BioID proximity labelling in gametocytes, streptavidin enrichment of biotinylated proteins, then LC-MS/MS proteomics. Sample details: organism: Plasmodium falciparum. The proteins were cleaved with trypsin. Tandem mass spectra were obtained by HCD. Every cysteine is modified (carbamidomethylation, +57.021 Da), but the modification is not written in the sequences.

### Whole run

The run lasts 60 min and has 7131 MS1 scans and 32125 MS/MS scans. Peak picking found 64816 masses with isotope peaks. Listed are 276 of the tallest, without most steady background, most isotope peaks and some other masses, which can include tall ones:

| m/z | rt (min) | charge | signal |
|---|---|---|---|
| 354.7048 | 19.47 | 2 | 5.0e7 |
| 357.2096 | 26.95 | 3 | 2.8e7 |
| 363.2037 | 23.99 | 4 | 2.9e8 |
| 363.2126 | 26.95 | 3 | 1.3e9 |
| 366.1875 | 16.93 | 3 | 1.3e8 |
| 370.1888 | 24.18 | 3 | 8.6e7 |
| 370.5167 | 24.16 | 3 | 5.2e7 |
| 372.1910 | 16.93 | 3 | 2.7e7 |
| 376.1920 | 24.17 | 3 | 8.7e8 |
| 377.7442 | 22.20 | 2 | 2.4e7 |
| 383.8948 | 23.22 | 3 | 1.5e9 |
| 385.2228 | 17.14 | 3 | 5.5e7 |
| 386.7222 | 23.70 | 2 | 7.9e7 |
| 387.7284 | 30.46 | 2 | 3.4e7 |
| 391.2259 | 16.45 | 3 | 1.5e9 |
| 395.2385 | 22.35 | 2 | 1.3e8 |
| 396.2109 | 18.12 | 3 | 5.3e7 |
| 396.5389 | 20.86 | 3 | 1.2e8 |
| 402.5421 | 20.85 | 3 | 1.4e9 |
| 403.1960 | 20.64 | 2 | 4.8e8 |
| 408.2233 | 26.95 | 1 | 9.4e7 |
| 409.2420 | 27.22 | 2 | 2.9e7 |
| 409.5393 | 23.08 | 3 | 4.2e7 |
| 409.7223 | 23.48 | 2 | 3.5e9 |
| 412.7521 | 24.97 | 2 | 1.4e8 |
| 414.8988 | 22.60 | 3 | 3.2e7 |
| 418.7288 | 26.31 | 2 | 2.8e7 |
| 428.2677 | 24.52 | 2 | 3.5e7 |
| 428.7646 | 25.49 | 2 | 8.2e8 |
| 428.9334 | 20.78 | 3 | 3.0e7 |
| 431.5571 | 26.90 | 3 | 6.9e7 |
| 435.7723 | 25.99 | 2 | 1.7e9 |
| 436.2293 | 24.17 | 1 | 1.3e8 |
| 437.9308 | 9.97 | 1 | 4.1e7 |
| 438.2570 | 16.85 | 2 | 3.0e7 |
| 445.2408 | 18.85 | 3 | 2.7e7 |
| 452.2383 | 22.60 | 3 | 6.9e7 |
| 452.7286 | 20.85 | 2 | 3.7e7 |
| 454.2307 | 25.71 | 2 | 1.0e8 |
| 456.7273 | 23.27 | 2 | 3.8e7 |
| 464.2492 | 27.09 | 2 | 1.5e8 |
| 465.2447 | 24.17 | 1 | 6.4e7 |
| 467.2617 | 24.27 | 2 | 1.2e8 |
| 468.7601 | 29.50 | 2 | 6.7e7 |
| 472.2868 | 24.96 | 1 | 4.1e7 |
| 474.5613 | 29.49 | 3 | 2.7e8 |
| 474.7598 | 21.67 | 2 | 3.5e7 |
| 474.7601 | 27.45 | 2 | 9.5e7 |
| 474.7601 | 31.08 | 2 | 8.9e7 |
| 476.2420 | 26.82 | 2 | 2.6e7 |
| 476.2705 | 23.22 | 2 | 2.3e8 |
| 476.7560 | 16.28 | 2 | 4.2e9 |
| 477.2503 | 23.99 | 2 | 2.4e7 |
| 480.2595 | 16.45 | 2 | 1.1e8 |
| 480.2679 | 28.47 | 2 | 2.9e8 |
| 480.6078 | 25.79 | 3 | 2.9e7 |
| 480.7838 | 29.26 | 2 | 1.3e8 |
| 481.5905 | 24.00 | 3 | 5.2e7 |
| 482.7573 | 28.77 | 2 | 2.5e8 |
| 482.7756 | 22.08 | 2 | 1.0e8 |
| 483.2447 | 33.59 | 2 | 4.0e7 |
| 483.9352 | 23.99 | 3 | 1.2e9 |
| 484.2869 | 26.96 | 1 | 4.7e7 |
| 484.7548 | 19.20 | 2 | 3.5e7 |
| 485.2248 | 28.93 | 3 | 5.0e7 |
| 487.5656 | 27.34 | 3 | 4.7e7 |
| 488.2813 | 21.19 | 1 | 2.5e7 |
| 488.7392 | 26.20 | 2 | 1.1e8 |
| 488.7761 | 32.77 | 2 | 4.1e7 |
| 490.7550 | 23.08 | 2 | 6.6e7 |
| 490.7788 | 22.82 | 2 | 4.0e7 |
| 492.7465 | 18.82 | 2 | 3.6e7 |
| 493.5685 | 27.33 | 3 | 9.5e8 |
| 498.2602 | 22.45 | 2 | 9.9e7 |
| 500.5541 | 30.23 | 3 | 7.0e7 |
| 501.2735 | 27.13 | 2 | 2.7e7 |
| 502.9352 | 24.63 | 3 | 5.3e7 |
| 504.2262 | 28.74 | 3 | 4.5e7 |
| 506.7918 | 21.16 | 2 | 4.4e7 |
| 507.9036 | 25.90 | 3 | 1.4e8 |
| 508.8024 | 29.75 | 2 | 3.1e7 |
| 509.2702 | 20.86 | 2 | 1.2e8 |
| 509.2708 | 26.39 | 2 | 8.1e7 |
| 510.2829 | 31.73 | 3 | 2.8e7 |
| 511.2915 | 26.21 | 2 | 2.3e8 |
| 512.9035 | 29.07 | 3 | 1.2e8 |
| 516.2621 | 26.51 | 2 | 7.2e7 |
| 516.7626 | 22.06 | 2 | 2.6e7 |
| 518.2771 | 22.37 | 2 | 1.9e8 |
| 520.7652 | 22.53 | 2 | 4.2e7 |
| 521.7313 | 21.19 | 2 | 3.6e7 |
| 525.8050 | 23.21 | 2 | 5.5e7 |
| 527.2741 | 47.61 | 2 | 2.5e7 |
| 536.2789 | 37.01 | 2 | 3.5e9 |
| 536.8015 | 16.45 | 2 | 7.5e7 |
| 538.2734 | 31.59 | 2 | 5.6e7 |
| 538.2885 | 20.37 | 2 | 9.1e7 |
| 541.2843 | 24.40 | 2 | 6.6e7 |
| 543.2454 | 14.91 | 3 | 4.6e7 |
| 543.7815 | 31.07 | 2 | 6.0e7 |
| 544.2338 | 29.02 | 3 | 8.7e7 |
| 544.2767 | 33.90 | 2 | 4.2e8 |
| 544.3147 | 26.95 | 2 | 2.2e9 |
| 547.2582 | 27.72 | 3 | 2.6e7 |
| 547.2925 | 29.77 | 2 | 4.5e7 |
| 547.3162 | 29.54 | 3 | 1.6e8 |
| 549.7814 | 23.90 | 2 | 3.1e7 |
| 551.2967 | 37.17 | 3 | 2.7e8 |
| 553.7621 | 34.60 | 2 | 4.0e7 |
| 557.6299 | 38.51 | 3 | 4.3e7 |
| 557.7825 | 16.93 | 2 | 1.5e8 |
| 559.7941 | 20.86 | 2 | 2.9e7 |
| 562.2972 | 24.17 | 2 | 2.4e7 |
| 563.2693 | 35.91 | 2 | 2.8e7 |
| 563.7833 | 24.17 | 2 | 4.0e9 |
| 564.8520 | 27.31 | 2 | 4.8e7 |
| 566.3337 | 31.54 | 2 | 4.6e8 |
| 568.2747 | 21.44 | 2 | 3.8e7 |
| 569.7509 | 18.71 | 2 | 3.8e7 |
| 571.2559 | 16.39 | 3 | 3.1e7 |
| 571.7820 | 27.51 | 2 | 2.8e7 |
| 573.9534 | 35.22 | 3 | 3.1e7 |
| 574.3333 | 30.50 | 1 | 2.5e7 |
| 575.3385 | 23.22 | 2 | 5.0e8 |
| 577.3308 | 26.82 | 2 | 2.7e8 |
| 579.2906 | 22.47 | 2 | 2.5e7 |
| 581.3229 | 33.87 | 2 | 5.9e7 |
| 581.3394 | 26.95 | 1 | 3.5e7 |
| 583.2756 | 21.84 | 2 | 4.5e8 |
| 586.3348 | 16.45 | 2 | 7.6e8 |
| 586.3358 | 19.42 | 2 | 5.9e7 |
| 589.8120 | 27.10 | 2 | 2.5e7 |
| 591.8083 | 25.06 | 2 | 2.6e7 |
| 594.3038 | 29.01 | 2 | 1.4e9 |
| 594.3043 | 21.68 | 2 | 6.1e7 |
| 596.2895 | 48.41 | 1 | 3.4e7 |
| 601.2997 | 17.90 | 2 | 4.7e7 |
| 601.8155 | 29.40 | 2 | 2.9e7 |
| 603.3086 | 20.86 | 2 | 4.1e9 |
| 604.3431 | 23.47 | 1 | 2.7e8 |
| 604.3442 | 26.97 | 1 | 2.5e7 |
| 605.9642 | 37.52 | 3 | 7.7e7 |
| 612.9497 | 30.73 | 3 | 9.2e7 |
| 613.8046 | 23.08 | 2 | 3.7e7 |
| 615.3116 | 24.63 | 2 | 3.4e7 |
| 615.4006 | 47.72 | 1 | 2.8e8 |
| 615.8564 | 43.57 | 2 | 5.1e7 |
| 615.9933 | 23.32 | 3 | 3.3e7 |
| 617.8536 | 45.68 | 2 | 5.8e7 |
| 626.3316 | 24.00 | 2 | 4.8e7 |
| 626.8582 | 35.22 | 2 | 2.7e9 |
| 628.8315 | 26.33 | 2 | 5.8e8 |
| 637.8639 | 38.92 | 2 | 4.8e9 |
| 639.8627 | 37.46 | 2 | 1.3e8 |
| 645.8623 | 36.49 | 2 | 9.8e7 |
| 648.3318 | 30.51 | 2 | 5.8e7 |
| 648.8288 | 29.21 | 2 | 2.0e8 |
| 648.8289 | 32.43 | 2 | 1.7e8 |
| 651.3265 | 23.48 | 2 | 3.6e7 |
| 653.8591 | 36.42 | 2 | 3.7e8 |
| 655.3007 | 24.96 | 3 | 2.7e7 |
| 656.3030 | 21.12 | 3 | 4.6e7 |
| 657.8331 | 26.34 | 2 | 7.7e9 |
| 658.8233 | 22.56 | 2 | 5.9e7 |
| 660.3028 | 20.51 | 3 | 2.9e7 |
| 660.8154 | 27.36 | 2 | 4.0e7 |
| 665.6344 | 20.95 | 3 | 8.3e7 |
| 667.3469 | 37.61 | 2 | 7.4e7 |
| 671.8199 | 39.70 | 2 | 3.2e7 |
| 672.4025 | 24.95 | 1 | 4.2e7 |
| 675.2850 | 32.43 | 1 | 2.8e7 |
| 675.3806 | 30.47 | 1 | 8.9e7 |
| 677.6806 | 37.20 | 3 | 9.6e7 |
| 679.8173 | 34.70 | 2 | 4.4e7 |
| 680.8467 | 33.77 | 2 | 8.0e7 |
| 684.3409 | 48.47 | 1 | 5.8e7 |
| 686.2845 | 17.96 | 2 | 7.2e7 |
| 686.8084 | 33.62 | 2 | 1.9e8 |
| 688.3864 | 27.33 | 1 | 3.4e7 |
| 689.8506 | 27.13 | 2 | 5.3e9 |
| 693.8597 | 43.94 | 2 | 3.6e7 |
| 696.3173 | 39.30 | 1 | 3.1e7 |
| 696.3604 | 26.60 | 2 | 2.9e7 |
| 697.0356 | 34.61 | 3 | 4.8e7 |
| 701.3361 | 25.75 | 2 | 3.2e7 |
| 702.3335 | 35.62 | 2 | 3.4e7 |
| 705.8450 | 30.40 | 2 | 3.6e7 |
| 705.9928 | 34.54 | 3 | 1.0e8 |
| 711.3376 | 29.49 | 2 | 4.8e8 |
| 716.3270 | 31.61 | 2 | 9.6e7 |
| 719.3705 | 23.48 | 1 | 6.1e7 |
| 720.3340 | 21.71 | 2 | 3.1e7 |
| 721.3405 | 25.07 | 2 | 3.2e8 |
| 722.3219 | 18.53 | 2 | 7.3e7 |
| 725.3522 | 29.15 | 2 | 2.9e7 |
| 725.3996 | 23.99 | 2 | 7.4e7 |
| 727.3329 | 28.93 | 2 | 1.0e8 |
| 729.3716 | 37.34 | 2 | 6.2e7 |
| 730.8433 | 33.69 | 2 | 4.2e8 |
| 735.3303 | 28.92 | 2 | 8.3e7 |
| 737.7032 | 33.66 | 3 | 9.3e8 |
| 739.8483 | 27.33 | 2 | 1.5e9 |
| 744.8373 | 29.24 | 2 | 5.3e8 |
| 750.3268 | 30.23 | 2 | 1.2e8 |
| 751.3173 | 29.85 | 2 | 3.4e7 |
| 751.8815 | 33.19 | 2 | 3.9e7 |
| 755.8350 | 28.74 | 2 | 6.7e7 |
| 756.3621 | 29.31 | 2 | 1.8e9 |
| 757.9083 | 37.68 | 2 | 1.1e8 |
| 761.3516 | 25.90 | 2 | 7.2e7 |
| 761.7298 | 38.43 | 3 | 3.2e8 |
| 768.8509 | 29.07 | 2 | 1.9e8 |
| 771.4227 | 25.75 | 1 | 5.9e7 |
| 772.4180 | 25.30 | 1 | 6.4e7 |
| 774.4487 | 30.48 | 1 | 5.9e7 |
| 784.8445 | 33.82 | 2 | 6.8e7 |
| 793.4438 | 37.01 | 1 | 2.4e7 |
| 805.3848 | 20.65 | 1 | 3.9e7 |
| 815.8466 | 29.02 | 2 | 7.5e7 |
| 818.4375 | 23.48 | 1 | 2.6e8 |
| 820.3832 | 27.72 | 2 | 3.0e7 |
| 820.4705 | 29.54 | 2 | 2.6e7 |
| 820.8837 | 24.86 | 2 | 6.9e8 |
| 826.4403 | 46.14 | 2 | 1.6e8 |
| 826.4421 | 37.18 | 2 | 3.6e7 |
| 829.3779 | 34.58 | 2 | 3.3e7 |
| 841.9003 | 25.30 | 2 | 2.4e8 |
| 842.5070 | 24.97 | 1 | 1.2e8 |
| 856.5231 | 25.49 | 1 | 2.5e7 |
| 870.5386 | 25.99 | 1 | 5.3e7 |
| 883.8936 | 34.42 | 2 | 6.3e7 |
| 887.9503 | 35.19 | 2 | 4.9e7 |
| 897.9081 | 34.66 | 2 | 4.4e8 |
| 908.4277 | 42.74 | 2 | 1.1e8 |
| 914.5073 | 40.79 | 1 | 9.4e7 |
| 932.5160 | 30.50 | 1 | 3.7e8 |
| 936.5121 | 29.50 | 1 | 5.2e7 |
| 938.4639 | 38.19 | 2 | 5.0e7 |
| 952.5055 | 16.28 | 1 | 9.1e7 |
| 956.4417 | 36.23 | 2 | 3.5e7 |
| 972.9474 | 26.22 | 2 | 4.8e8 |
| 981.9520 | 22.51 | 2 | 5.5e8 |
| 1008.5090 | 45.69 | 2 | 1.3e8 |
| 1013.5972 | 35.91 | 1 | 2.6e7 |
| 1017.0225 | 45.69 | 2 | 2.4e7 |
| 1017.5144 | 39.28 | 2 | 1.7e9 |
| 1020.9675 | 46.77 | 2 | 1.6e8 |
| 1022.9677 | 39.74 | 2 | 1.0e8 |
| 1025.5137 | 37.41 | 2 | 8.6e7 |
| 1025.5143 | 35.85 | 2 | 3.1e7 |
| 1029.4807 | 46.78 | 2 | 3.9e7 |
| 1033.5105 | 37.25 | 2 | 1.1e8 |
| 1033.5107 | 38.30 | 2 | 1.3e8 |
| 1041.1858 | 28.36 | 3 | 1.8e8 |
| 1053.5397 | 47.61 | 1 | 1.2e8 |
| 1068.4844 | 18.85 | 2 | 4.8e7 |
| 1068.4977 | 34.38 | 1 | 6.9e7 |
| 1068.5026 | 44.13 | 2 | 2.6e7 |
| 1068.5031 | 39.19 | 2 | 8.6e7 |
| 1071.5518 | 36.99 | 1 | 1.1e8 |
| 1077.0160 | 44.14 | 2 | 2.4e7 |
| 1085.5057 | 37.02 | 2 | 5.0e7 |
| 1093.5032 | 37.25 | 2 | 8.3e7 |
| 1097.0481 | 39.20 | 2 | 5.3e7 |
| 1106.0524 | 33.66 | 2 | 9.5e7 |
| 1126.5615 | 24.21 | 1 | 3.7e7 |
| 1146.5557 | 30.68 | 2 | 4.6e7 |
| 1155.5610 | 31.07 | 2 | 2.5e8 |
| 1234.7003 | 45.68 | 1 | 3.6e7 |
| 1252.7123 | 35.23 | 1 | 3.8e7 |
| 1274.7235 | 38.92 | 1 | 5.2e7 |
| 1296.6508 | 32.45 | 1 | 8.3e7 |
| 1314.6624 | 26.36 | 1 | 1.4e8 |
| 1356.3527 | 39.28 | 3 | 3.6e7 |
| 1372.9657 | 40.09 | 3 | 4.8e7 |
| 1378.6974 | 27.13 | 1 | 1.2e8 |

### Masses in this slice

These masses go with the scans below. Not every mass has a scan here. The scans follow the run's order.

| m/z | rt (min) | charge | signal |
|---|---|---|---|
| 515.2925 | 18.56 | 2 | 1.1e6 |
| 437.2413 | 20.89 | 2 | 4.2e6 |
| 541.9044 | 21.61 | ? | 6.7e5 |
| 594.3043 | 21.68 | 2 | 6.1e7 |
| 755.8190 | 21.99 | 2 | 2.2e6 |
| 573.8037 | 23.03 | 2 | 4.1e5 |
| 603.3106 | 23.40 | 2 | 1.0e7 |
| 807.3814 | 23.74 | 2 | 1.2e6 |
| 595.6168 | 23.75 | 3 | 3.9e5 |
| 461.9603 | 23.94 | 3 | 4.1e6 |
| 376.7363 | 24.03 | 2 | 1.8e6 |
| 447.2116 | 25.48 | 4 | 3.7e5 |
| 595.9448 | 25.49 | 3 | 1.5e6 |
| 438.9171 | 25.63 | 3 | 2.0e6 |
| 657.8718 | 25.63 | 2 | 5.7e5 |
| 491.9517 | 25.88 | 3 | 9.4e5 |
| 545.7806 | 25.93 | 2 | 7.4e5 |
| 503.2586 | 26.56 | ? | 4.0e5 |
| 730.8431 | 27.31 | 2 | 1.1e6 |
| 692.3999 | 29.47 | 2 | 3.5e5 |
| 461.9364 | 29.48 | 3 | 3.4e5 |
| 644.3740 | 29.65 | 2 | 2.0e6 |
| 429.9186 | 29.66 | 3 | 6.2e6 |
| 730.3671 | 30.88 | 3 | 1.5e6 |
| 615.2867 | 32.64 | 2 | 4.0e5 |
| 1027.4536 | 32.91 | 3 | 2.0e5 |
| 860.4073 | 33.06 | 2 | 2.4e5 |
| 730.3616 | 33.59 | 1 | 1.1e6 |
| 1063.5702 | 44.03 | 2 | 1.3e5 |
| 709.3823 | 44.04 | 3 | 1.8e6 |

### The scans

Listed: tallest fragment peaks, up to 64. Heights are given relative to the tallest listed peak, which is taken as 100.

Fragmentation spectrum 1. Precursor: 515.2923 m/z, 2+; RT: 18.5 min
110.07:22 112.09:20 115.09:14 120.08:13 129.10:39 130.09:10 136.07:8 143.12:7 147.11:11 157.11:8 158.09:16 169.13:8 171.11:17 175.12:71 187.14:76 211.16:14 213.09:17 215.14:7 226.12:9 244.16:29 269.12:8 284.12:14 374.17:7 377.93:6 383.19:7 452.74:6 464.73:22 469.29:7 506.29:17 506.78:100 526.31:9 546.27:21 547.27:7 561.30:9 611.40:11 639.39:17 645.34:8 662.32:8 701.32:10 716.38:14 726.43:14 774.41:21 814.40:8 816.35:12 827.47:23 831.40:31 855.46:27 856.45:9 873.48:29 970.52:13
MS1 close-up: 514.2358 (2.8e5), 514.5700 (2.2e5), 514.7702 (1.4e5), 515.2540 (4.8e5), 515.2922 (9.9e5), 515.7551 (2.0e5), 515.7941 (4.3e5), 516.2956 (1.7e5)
Ions assigned: 175.12 = y1, 561.30 = y5, 774.41 = y7, 873.48 = y8, 469.29 = b4, 526.31 = b5, 639.39 = b6, 726.43 = b7, 855.46 = b8, 157.11 = y1-H2O, 158.09 = y1-NH3, 374.17 = y3-NH3, 856.45 = y8-NH3, 611.40 = a6, 827.47 = a8, 506.29 = parent-H2O²⁺, 506.78 = parent-NH3²⁺, 112.09 = immonium R-NH3
Leading candidate: RVNVGLSER 99%

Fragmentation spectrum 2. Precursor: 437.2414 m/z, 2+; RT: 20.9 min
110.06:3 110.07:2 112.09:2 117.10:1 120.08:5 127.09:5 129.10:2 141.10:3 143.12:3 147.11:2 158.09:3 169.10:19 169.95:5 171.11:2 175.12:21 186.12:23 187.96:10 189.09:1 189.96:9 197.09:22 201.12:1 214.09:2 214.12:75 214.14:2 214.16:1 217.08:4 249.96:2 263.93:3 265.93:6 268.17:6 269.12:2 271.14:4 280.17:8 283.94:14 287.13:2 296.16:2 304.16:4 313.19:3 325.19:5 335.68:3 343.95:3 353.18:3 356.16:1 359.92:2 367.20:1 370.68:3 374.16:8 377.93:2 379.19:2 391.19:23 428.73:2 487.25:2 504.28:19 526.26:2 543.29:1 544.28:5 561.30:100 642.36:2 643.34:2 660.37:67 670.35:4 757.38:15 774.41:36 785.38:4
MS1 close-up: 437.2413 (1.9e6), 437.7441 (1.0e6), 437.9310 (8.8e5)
Compared with scan 1, this peptide measures about 156.10 Da lighter. Recurring here: scan 1's y1, y5 and y7. Moved by the same mass: scan 1's b4 to 313.19 (b3 here).
Ions assigned: 175.12 = y1, 304.16 = y2, 391.19 = y3, 504.28 = y4, 561.30 = y5, 660.37 = y6, 774.41 = y7, 214.12 = b2, 313.19 = b3, 158.09 = y1-NH3, 287.13 = y2-NH3, 374.16 = y3-NH3, 487.25 = y4-NH3, 543.29 = y5-H2O, 544.28 = y5-NH3, 642.36 = y6-H2O, 643.34 = y6-NH3, 757.38 = y7-NH3, 379.19 = y7-NH3²⁺, 197.09 = b2-NH3, 296.16 = b3-NH3, 353.18 = b4-NH3, 186.12 = a2, 428.73 = parent-NH3²⁺, 143.12 = internal-GL-CO, 171.11 = internal-GL, 189.09 = internal-SE-CO, 201.12 = internal-LS, 217.08 = internal-SE, 271.14 = internal-NVG, 112.09 = immonium R-NH3
Leading candidate: VNVGLSER 99%

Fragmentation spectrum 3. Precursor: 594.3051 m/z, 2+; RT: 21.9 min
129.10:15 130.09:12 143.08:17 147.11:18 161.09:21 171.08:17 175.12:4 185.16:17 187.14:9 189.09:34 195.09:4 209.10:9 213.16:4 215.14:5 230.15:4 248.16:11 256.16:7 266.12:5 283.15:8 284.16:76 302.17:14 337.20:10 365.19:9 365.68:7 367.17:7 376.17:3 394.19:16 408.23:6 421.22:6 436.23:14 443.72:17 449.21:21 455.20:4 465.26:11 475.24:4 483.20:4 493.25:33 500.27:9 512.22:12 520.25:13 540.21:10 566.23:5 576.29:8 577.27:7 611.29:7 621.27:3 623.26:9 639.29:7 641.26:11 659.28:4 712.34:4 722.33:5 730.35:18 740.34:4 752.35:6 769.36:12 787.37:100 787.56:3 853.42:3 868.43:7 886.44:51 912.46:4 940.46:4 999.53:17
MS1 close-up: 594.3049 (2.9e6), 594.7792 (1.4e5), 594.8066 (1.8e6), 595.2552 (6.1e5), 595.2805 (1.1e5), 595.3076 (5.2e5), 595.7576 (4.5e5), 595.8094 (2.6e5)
Ions assigned: 147.11 = y1, 248.16 = y2, 730.35 = y6, 365.68 = y6²⁺, 787.37 = y7, 394.19 = y7²⁺, 886.44 = y8, 443.72 = y8²⁺, 999.53 = y9, 500.27 = y9²⁺, 189.09 = b2, 302.17 = b3, 940.46 = b9, 129.10 = y1-H2O, 130.09 = y1-NH3, 230.15 = y2-H2O, 712.34 = y6-H2O, 769.36 = y7-H2O, 868.43 = y8-H2O, 171.08 = b2-H2O, 284.16 = b3-H2O, 161.09 = a2, 912.46 = a9, 185.16 = internal-LV-CO, 187.14 = internal-TL-CO, 195.09 = internal-GH, 213.16 = internal-LV, 215.14 = internal-TL, 483.20 = internal-HD[-18.0106]TF
Leading candidate: STLVGHD[-18.0106]TFTK 55% / STLVGHDT[-18.0106]FTK 20%
Too few site-determining ions to place the modification firmly.

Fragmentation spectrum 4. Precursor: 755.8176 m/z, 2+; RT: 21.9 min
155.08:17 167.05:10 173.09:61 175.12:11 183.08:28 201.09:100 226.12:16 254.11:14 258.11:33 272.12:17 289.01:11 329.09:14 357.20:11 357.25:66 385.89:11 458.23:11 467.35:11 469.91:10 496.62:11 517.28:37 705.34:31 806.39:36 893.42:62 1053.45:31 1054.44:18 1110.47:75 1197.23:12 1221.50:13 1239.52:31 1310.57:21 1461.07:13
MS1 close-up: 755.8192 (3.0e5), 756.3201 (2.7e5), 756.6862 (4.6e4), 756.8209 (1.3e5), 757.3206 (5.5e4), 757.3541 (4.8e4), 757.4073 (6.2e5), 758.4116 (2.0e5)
Ions assigned: 357.25 = y3, 517.28 = y4, 705.34 = y6, 806.39 = y7, 893.42 = y8, 1053.45 = y9, 1110.47 = y10, 1239.52 = y11, 1310.57 = y12, 201.09 = b2, 272.12 = b3, 1221.50 = y11-H2O, 183.08 = b2-H2O, 254.11 = b3-H2O, 173.09 = a2, 258.11 = internal-AEG
Leading candidate: EAAEGCSTGMCPLK 99%

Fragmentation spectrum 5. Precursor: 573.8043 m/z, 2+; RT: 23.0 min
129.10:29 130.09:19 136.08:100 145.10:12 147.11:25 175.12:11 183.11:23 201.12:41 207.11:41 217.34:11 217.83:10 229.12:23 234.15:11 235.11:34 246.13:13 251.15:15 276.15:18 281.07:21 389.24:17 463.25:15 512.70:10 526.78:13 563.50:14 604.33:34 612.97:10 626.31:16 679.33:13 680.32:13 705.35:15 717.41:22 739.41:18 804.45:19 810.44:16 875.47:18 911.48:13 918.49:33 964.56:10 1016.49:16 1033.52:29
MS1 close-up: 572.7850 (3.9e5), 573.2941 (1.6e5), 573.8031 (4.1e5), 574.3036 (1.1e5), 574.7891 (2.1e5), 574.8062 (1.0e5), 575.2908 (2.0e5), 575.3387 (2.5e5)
Ions assigned: 147.11 = y1, 276.15 = y2, 389.24 = y3, 604.33 = y5, 717.41 = y6, 804.45 = y7, 918.49 = y8, 1033.52 = y9, 229.12 = b2, 129.10 = y1-H2O, 130.09 = y1-NH3, 1016.49 = y9-NH3, 201.12 = a2
Leading candidate: LDNSINTLEK 99%

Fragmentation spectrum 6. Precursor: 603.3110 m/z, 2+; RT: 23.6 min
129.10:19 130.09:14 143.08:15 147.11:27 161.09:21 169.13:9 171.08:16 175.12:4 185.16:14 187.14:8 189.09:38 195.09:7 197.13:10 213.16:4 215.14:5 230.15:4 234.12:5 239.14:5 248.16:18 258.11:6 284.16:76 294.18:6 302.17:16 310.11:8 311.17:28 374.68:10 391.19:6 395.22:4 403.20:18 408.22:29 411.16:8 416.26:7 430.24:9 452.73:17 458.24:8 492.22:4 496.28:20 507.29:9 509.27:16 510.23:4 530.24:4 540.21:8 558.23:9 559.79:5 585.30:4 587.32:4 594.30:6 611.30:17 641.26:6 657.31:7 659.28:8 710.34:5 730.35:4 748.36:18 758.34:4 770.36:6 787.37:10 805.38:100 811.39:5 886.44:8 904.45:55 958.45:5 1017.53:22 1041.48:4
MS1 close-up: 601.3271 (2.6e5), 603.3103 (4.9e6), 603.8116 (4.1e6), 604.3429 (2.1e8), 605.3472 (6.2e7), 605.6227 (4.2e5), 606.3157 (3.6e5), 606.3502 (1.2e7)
Ions assigned: 147.11 = y1, 248.16 = y2, 395.22 = y3, 496.28 = y4, 611.30 = y5, 748.36 = y6, 374.68 = y6²⁺, 805.38 = y7, 403.20 = y7²⁺, 904.45 = y8, 452.73 = y8²⁺, 1017.53 = y9, 509.27 = y9²⁺, 559.79 = y10²⁺, 189.09 = b2, 302.17 = b3, 710.34 = b7, 811.39 = b8, 958.45 = b9, 129.10 = y1-H2O, 130.09 = y1-NH3, 230.15 = y2-H2O, 730.35 = y6-H2O, 787.37 = y7-H2O, 886.44 = y8-H2O, 171.08 = b2-H2O, 284.16 = b3-H2O, 161.09 = a2, 594.30 = parent-H2O²⁺, 185.16 = internal-LV-CO, 187.14 = internal-TL-CO, 195.09 = internal-GH, 197.13 = internal-TL-H2O, 213.16 = internal-LV, 215.14 = internal-TL, 310.11 = internal-GHD, 411.16 = internal-GHDT
Leading candidate: STLVGHDTFTK 99%

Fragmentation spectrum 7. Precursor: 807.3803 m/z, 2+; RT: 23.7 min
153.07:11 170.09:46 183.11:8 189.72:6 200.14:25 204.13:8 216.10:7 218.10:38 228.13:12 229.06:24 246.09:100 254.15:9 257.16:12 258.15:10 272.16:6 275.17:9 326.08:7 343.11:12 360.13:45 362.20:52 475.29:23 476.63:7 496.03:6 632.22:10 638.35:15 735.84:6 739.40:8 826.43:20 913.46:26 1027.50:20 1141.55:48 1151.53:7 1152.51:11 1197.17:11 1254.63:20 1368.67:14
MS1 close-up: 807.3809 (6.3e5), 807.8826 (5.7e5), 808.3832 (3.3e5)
Ions assigned: 275.17 = y2, 362.20 = y3, 475.29 = y4, 638.35 = y5, 739.40 = y6, 826.43 = y7, 913.46 = y8, 1027.50 = y9, 1141.55 = y10, 1254.63 = y11, 1368.67 = y12, 246.09 = b2, 360.13 = b3, 257.16 = y2-H2O, 258.15 = y2-NH3, 229.06 = b2-NH3, 343.11 = b3-NH3, 218.10 = a2, 200.14 = internal-NI-CO, 216.10 = internal-SQ, 228.13 = internal-NI
Leading candidate: NMNINNSSTYISQK 99%

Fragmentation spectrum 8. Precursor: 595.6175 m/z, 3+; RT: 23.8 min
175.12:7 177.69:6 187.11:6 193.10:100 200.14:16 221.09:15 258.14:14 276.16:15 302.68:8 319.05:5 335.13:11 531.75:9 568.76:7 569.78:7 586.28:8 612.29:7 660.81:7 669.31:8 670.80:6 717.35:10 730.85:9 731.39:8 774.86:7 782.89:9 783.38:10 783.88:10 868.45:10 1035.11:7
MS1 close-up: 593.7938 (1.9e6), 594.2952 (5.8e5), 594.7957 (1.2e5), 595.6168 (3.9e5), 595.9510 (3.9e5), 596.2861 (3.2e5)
Ions assigned: 276.16 = y2, 731.39 = y6, 868.45 = y7, 612.29 = y10²⁺, 669.31 = y11²⁺, 782.89 = y13²⁺, 221.09 = b2, 335.13 = b3, 258.14 = y2-H2O, 660.81 = y11-NH3²⁺, 717.35 = y12-NH3²⁺, 193.10 = a2
Leading candidate: GYNLNSHMHVENIEK 99%

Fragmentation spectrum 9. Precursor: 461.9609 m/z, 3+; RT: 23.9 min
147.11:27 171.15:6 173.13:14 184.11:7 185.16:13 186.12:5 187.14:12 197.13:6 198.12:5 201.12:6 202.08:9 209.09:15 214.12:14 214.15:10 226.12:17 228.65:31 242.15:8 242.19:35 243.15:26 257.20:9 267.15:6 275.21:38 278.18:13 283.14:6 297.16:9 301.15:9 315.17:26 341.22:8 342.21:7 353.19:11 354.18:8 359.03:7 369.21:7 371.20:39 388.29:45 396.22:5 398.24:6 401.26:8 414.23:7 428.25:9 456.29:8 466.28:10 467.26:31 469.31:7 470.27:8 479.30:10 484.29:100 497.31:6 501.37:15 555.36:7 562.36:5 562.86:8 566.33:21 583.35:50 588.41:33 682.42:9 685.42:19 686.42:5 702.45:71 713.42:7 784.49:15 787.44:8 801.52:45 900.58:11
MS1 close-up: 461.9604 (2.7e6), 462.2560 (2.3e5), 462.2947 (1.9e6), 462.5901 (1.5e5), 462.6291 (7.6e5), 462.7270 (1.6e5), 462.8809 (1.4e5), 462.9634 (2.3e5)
Ions assigned: 147.11 = y1, 275.21 = y2, 388.29 = y3, 501.37 = y4, 588.41 = y5, 702.45 = y6, 801.52 = y7, 401.26 = y7²⁺, 900.58 = y8, 243.15 = b2, 371.20 = b3, 484.29 = b4, 583.35 = b5, 682.42 = b6, 257.20 = y2-H2O, 685.42 = y6-NH3, 784.49 = y7-NH3, 562.36 = y10-H2O²⁺, 562.86 = y10-NH3²⁺, 226.12 = b2-NH3, 353.19 = b3-H2O, 354.18 = b3-NH3, 466.28 = b4-H2O, 467.26 = b4-NH3, 566.33 = b5-NH3, 456.29 = a4, 555.36 = a5, 173.13 = internal-SI-CO, 186.12 = internal-VN-CO, 201.12 = internal-SI, 202.08 = internal-NS, 214.12 = internal-VN, 214.15 = internal-QI-CO, 242.15 = internal-QI, 242.19 = internal-LK, 283.14 = internal-VNS-H2O, 297.16 = internal-NSI-H2O, 301.15 = internal-VNS, 315.17 = internal-NSI, 341.22 = internal-QIV, 414.23 = internal-VNSI, 428.25 = internal-NSIL, 469.31 = internal-KQIV
Leading candidate: NKQIVVNSILKK 99%

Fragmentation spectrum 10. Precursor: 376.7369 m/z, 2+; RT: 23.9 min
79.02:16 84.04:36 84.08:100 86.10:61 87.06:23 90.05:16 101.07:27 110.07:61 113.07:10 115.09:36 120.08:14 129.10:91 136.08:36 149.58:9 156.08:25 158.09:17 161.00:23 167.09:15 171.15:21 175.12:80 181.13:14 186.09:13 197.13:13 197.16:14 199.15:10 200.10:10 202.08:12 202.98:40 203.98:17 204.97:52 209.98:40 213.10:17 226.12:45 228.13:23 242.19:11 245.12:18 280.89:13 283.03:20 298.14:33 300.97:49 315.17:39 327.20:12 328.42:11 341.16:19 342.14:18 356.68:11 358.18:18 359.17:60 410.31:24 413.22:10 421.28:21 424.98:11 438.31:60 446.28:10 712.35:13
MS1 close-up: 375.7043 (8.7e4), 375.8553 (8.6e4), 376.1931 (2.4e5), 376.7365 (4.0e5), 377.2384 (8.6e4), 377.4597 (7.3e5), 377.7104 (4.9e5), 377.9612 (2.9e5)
Ions assigned: 90.05 = y1, 315.17 = y3, 242.19 = b2, 438.31 = b4, 200.10 = y2-H2O, 298.14 = y3-NH3, 421.28 = b4-NH3, 410.31 = a4, 84.04 = immonium Q-NH3, 84.08 = immonium K-NH3, 86.10 = immonium L/I, 101.07 = immonium Q
Leading candidate: KIPVPQA 75%

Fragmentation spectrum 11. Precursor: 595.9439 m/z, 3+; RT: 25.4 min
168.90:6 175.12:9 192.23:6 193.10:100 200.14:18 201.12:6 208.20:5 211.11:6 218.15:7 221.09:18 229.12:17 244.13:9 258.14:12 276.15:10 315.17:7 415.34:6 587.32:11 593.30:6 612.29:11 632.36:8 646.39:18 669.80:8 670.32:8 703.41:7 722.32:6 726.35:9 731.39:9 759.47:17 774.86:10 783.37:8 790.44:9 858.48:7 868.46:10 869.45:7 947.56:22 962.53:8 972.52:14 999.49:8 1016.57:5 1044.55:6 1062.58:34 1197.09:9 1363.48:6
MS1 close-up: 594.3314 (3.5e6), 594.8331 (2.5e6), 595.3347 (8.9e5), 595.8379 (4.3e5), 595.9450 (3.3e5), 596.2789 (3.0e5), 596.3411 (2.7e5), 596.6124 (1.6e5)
Against scan 8, this peptide measures about 0.98 Da heavier. The peaks in common include that scan's b2, y2, y6, y7 and y10²⁺. Moved by the same mass, divided by the ion's charge: scan 8's y11²⁺ to 669.80, y13²⁺ to 783.37.
Ions assigned: 276.15 = y2, 731.39 = y6, 868.46 = y7, 999.49 = y8, 612.29 = y10²⁺, 669.80 = y11²⁺, 726.35 = y12²⁺, 783.37 = y13²⁺, 221.09 = b2, 258.14 = y2-H2O, 774.86 = y13-NH3²⁺, 193.10 = a2, 201.12 = internal-LN[+0.9840]-CO, 229.12 = internal-LN[+0.9840]
Leading candidate: GYNLN[+0.9840]SHMHVENIEK 95%

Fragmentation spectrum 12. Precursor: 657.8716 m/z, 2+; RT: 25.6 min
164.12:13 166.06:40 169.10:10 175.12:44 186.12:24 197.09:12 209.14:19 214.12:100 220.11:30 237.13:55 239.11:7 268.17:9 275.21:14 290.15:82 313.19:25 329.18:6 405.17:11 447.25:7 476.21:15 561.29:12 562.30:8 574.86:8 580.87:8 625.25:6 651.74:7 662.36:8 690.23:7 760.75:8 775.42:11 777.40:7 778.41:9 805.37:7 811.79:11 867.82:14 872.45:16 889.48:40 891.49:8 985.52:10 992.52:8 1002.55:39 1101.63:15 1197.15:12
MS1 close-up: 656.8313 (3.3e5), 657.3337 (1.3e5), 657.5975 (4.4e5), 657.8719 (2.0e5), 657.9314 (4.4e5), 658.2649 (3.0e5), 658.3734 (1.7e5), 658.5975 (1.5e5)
Ions assigned: 275.21 = y2, 447.25 = y4, 561.29 = y5, 775.42 = y7, 889.48 = y8, 1002.55 = y9, 1101.63 = y10, 214.12 = b2, 313.19 = b3, 329.18 = y6-NH3²⁺, 872.45 = y8-NH3, 985.52 = y9-NH3, 197.09 = b2-NH3, 186.12 = a2
Leading candidate: VNVLNTLNGDKK 99%

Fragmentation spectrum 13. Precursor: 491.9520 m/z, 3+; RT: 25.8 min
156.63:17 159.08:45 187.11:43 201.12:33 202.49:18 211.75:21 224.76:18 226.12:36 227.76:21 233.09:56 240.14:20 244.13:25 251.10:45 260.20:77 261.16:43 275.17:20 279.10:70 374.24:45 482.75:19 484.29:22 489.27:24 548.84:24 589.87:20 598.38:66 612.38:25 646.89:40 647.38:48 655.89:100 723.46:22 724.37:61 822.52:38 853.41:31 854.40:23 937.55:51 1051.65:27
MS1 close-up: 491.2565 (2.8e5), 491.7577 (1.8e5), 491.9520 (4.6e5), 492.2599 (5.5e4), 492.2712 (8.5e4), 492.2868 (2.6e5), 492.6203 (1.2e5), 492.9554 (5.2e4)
Ions assigned: 261.16 = y2, 374.24 = y3, 489.27 = y4, 548.84 = y9²⁺, 598.38 = y10²⁺, 655.89 = y11²⁺, 279.10 = b2, 244.13 = y2-NH3, 589.87 = y10-NH3²⁺, 646.89 = y11-H2O²⁺, 647.38 = y11-NH3²⁺, 484.29 = b8-H2O²⁺, 251.10 = a2
Leading candidate: YDVIRKPLDLNK 99%

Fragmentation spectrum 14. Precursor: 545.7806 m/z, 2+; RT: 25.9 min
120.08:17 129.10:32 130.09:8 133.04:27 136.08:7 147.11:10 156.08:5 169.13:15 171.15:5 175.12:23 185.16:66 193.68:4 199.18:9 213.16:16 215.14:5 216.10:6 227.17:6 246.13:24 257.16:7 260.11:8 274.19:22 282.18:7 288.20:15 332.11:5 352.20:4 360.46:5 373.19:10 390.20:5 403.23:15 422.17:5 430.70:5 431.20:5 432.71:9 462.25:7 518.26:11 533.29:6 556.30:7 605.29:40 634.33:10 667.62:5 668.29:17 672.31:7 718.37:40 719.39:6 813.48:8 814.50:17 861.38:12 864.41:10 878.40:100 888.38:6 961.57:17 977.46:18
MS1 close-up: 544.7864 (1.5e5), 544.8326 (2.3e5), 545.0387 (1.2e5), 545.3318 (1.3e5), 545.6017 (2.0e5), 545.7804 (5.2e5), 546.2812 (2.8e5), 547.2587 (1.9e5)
Ions assigned: 175.12 = y1, 274.19 = y2, 403.23 = y3, 518.26 = y4, 605.29 = y5, 718.37 = y6, 878.40 = y7, 977.46 = y8, 213.16 = b2, 373.19 = b3, 257.16 = y2-NH3, 861.38 = y7-NH3, 185.16 = a2, 260.11 = internal-VC, 332.11 = internal-SDE, 133.04 = immonium C(cam)
Leading candidate: IVCLSDEVR 99%

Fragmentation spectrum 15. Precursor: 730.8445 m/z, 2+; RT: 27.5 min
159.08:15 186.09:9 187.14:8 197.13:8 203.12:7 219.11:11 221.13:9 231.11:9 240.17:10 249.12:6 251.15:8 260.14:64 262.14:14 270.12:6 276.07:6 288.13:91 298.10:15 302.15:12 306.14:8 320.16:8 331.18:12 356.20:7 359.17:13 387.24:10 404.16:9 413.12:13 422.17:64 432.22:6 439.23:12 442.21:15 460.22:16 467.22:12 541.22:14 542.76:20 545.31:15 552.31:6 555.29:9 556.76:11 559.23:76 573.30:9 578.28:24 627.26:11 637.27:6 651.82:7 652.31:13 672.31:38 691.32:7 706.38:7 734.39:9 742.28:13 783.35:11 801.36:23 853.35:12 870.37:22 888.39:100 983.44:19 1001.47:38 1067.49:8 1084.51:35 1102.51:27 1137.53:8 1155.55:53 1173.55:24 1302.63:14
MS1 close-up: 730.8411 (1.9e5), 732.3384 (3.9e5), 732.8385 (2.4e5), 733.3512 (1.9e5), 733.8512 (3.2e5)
Ions assigned: 262.14 = y2, 422.17 = y3, 559.23 = y4, 672.31 = y5, 801.36 = y6, 888.39 = y7, 1001.47 = y8, 1084.51 = y9, 542.76 = y9²⁺, 1155.55 = y10, 578.28 = y10²⁺, 1302.63 = y11, 651.82 = y11²⁺, 159.08 = b2, 306.14 = b3, 460.22 = b5, 573.30 = b6, 404.16 = y3-H2O, 541.22 = y4-H2O, 783.35 = y6-H2O, 870.37 = y7-H2O, 983.44 = y8-H2O, 1067.49 = y9-NH3, 1137.53 = y10-H2O, 288.13 = b3-H2O, 359.17 = b4-H2O, 442.21 = b5-H2O, 555.29 = b6-H2O, 432.22 = a5, 545.31 = a6, 197.13 = internal-T[-18.0106]L, 219.11 = internal-FA, 221.13 = internal-TF-CO, 231.11 = internal-TF-H2O, 249.12 = internal-TF, 251.15 = internal-LH, 276.07 = internal-CD, 298.10 = internal-HC, 302.15 = internal-FAT[-18.0106], 413.12 = internal-HCD, 467.22 = internal-SELH
Leading candidate: GTFAT[-18.0106]LSELHCDK 90%

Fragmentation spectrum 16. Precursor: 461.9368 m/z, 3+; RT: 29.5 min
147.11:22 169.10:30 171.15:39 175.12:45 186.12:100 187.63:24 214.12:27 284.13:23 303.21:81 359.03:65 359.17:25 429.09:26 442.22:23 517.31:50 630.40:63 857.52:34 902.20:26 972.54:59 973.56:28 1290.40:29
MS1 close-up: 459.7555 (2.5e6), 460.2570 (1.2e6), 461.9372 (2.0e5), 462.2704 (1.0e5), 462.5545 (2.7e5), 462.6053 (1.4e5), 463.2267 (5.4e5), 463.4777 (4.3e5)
Ions assigned: 175.12 = y1, 303.21 = y2, 517.31 = y4, 630.40 = y5, 857.52 = y7, 972.54 = y8, 214.12 = b2, 186.12 = a2
Leading candidate: NVVVDNLIVDKR 99%

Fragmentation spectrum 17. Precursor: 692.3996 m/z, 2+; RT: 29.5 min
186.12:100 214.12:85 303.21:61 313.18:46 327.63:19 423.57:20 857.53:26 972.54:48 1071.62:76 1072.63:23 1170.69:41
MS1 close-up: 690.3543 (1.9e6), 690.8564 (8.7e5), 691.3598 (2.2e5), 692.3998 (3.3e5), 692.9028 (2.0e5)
Same neutral mass as scan 16, in a different charge state and at about the same time. Recurring here: scan 16's b2, y2, y7 and y8.
Ions assigned: 303.21 = y2, 857.53 = y7, 972.54 = y8, 1071.62 = y9, 1170.69 = y10, 214.12 = b2, 313.18 = b3, 186.12 = a2
Leading candidate: NVVVDNLIVDKR 90%

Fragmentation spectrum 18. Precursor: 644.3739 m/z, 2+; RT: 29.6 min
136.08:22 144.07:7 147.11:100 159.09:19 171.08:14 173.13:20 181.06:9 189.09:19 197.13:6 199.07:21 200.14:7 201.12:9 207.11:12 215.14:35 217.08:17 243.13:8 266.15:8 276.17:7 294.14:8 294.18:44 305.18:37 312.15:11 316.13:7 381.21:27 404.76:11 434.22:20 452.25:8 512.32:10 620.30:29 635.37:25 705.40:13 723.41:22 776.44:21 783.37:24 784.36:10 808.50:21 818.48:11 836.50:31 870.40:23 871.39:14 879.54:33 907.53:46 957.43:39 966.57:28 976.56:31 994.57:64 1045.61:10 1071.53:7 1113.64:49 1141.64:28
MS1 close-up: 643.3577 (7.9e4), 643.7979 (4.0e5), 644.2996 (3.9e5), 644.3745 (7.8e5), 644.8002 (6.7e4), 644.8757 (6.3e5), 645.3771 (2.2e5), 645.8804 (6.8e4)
Ions assigned: 147.11 = y1, 294.18 = y2, 381.21 = y3, 452.25 = y4, 776.44 = y7, 1045.61 = y9, 243.13 = b2, 512.32 = b4, 723.41 = b6, 836.50 = b7, 907.53 = b8, 994.57 = b9, 1141.64 = b10, 276.17 = y2-H2O, 705.40 = b6-H2O, 818.48 = b7-H2O, 976.56 = b9-H2O, 215.14 = a2, 808.50 = a7, 879.54 = a8, 966.57 = a9, 1113.64 = a10, 635.37 = parent-H2O²⁺
Leading candidate: EIIRPNIASFK 99%
Probable co-eluting peptide: ESLSSYWESAK/2 at m/z 643.80, with 217.08 = b2, 305.18 = y3, 434.22 = y4, 783.37 = y6, 870.40 = y7, 957.43 = y8

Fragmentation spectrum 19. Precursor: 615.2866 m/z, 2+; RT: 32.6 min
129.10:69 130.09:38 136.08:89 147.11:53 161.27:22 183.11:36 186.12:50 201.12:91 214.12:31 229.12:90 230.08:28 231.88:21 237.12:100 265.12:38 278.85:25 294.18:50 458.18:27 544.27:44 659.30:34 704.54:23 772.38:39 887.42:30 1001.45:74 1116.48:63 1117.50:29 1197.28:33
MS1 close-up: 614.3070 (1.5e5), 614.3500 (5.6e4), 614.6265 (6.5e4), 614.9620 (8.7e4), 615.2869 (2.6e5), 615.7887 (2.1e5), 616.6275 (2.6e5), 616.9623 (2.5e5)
Ions assigned: 147.11 = y1, 294.18 = y2, 544.27 = y4, 659.30 = y5, 772.38 = y6, 1001.45 = y8, 1116.48 = y9, 229.12 = b2, 458.18 = b4, 129.10 = y1-H2O, 130.09 = y1-NH3, 201.12 = a2, 230.08 = internal-DN, 136.08 = immonium Y
Leading candidate: LDNDLDSYFK 99%

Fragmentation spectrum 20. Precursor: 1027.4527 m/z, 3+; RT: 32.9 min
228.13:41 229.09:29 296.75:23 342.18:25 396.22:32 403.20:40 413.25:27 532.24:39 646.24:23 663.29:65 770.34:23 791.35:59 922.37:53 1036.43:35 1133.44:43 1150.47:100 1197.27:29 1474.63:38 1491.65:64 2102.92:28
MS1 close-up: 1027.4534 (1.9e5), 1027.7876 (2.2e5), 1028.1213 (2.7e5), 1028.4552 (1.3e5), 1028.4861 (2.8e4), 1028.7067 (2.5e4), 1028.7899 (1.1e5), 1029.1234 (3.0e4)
Ions assigned: 403.20 = y3, 532.24 = y4, 663.29 = y5, 791.35 = y6, 922.37 = y7, 1036.43 = y8, 1150.47 = y9, 1491.65 = y12, 228.13 = b3, 342.18 = b4, 1133.44 = y9-NH3, 1474.63 = y12-NH3, 229.09 = internal-NN
Leading candidate: GGLNVGGMNSFNNNNVNNLNNMQMENNR 90%

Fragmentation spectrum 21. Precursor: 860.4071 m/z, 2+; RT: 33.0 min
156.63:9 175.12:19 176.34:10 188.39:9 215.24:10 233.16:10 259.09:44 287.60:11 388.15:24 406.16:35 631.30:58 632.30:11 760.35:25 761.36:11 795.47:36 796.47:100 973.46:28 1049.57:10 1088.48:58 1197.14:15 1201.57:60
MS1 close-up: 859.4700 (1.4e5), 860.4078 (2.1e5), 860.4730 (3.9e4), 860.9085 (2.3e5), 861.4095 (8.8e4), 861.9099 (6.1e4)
Ions assigned: 175.12 = y1, 631.30 = y5, 760.35 = y6, 973.46 = y8, 1088.48 = y9, 1201.57 = y10, 259.09 = b2, 406.16 = b3, 388.15 = b3-H2O
Leading candidate: EEFIIDNVEPETER 99%

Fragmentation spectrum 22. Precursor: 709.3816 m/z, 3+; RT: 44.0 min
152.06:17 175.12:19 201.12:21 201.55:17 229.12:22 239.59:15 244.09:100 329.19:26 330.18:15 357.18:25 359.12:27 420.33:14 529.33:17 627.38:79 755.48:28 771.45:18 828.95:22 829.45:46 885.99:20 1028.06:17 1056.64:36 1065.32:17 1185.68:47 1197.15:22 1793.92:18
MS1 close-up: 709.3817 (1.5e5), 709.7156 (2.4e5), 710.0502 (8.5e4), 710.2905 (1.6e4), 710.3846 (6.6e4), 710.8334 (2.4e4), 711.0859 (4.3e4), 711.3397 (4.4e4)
Ions assigned: 175.12 = y1, 627.38 = y5, 755.48 = y6, 1056.64 = y9, 1185.68 = y10, 828.95 = y14²⁺, 1028.06 = y18²⁺, 244.09 = b3, 357.18 = b4, 201.12 = internal-DL-CO, 229.12 = internal-DL, 359.12 = internal-DEN
Leading candidate: AGDLLDENLESTLKPLLER 99%

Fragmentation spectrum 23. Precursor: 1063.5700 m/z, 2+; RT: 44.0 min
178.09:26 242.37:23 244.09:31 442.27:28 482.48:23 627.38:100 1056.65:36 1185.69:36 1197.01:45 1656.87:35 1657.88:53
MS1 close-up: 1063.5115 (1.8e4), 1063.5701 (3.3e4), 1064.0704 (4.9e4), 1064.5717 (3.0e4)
Same neutral mass as scan 22, at another charge and at about the same time. Shared peaks include that scan's b3, y5, y9 and y10.
Ions assigned: 627.38 = y5, 1056.65 = y9, 1185.69 = y10, 1656.87 = y14, 244.09 = b3, 1657.88 = y14+i
Leading candidate: AGDLLDENLESTLKPLLER 90%

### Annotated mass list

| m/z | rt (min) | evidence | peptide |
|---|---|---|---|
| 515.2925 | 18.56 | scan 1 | RVNVGLSER |
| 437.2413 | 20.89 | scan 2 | VNVGLSER |
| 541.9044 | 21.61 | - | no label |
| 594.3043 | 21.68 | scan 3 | STLVGHD[-18.0106]TFTK (uncertain) |
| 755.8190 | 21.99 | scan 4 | EAAEGCSTGMCPLK |
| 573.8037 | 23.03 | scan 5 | LDNSINTLEK |
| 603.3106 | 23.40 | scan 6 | STLVGHDTFTK |
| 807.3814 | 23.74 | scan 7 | NMNINNSSTYISQK |
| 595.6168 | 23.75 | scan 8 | GYNLNSHMHVENIEK |
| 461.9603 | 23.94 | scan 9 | NKQIVVNSILKK |
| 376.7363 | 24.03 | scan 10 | KIPVPQA (uncertain) |
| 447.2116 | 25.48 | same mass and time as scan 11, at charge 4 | GYNLN[+0.9840]SHMHVENIEK |
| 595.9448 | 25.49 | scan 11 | GYNLN[+0.9840]SHMHVENIEK |
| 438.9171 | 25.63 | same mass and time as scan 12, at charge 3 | VNVLNTLNGDKK |
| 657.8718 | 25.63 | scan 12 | VNVLNTLNGDKK |
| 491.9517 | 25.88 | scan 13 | YDVIRKPLDLNK |
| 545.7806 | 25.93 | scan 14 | IVCLSDEVR |
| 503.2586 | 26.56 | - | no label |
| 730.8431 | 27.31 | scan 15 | GTFAT[-18.0106]LSELHCDK |
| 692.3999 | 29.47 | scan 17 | NVVVDNLIVDKR |
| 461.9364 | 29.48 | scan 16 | NVVVDNLIVDKR |
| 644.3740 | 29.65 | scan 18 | EIIRPNIASFK |
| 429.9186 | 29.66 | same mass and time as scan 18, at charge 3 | EIIRPNIASFK |
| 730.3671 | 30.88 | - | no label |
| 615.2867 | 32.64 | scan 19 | LDNDLDSYFK |
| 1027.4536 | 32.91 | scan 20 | GGLNVGGMNSFNNNNVNNLNNMQMENNR |
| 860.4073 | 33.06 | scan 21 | EEFIIDNVEPETER |
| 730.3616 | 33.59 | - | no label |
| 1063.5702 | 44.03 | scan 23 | AGDLLDENLESTLKPLLER |
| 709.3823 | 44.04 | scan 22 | AGDLLDENLESTLKPLLER |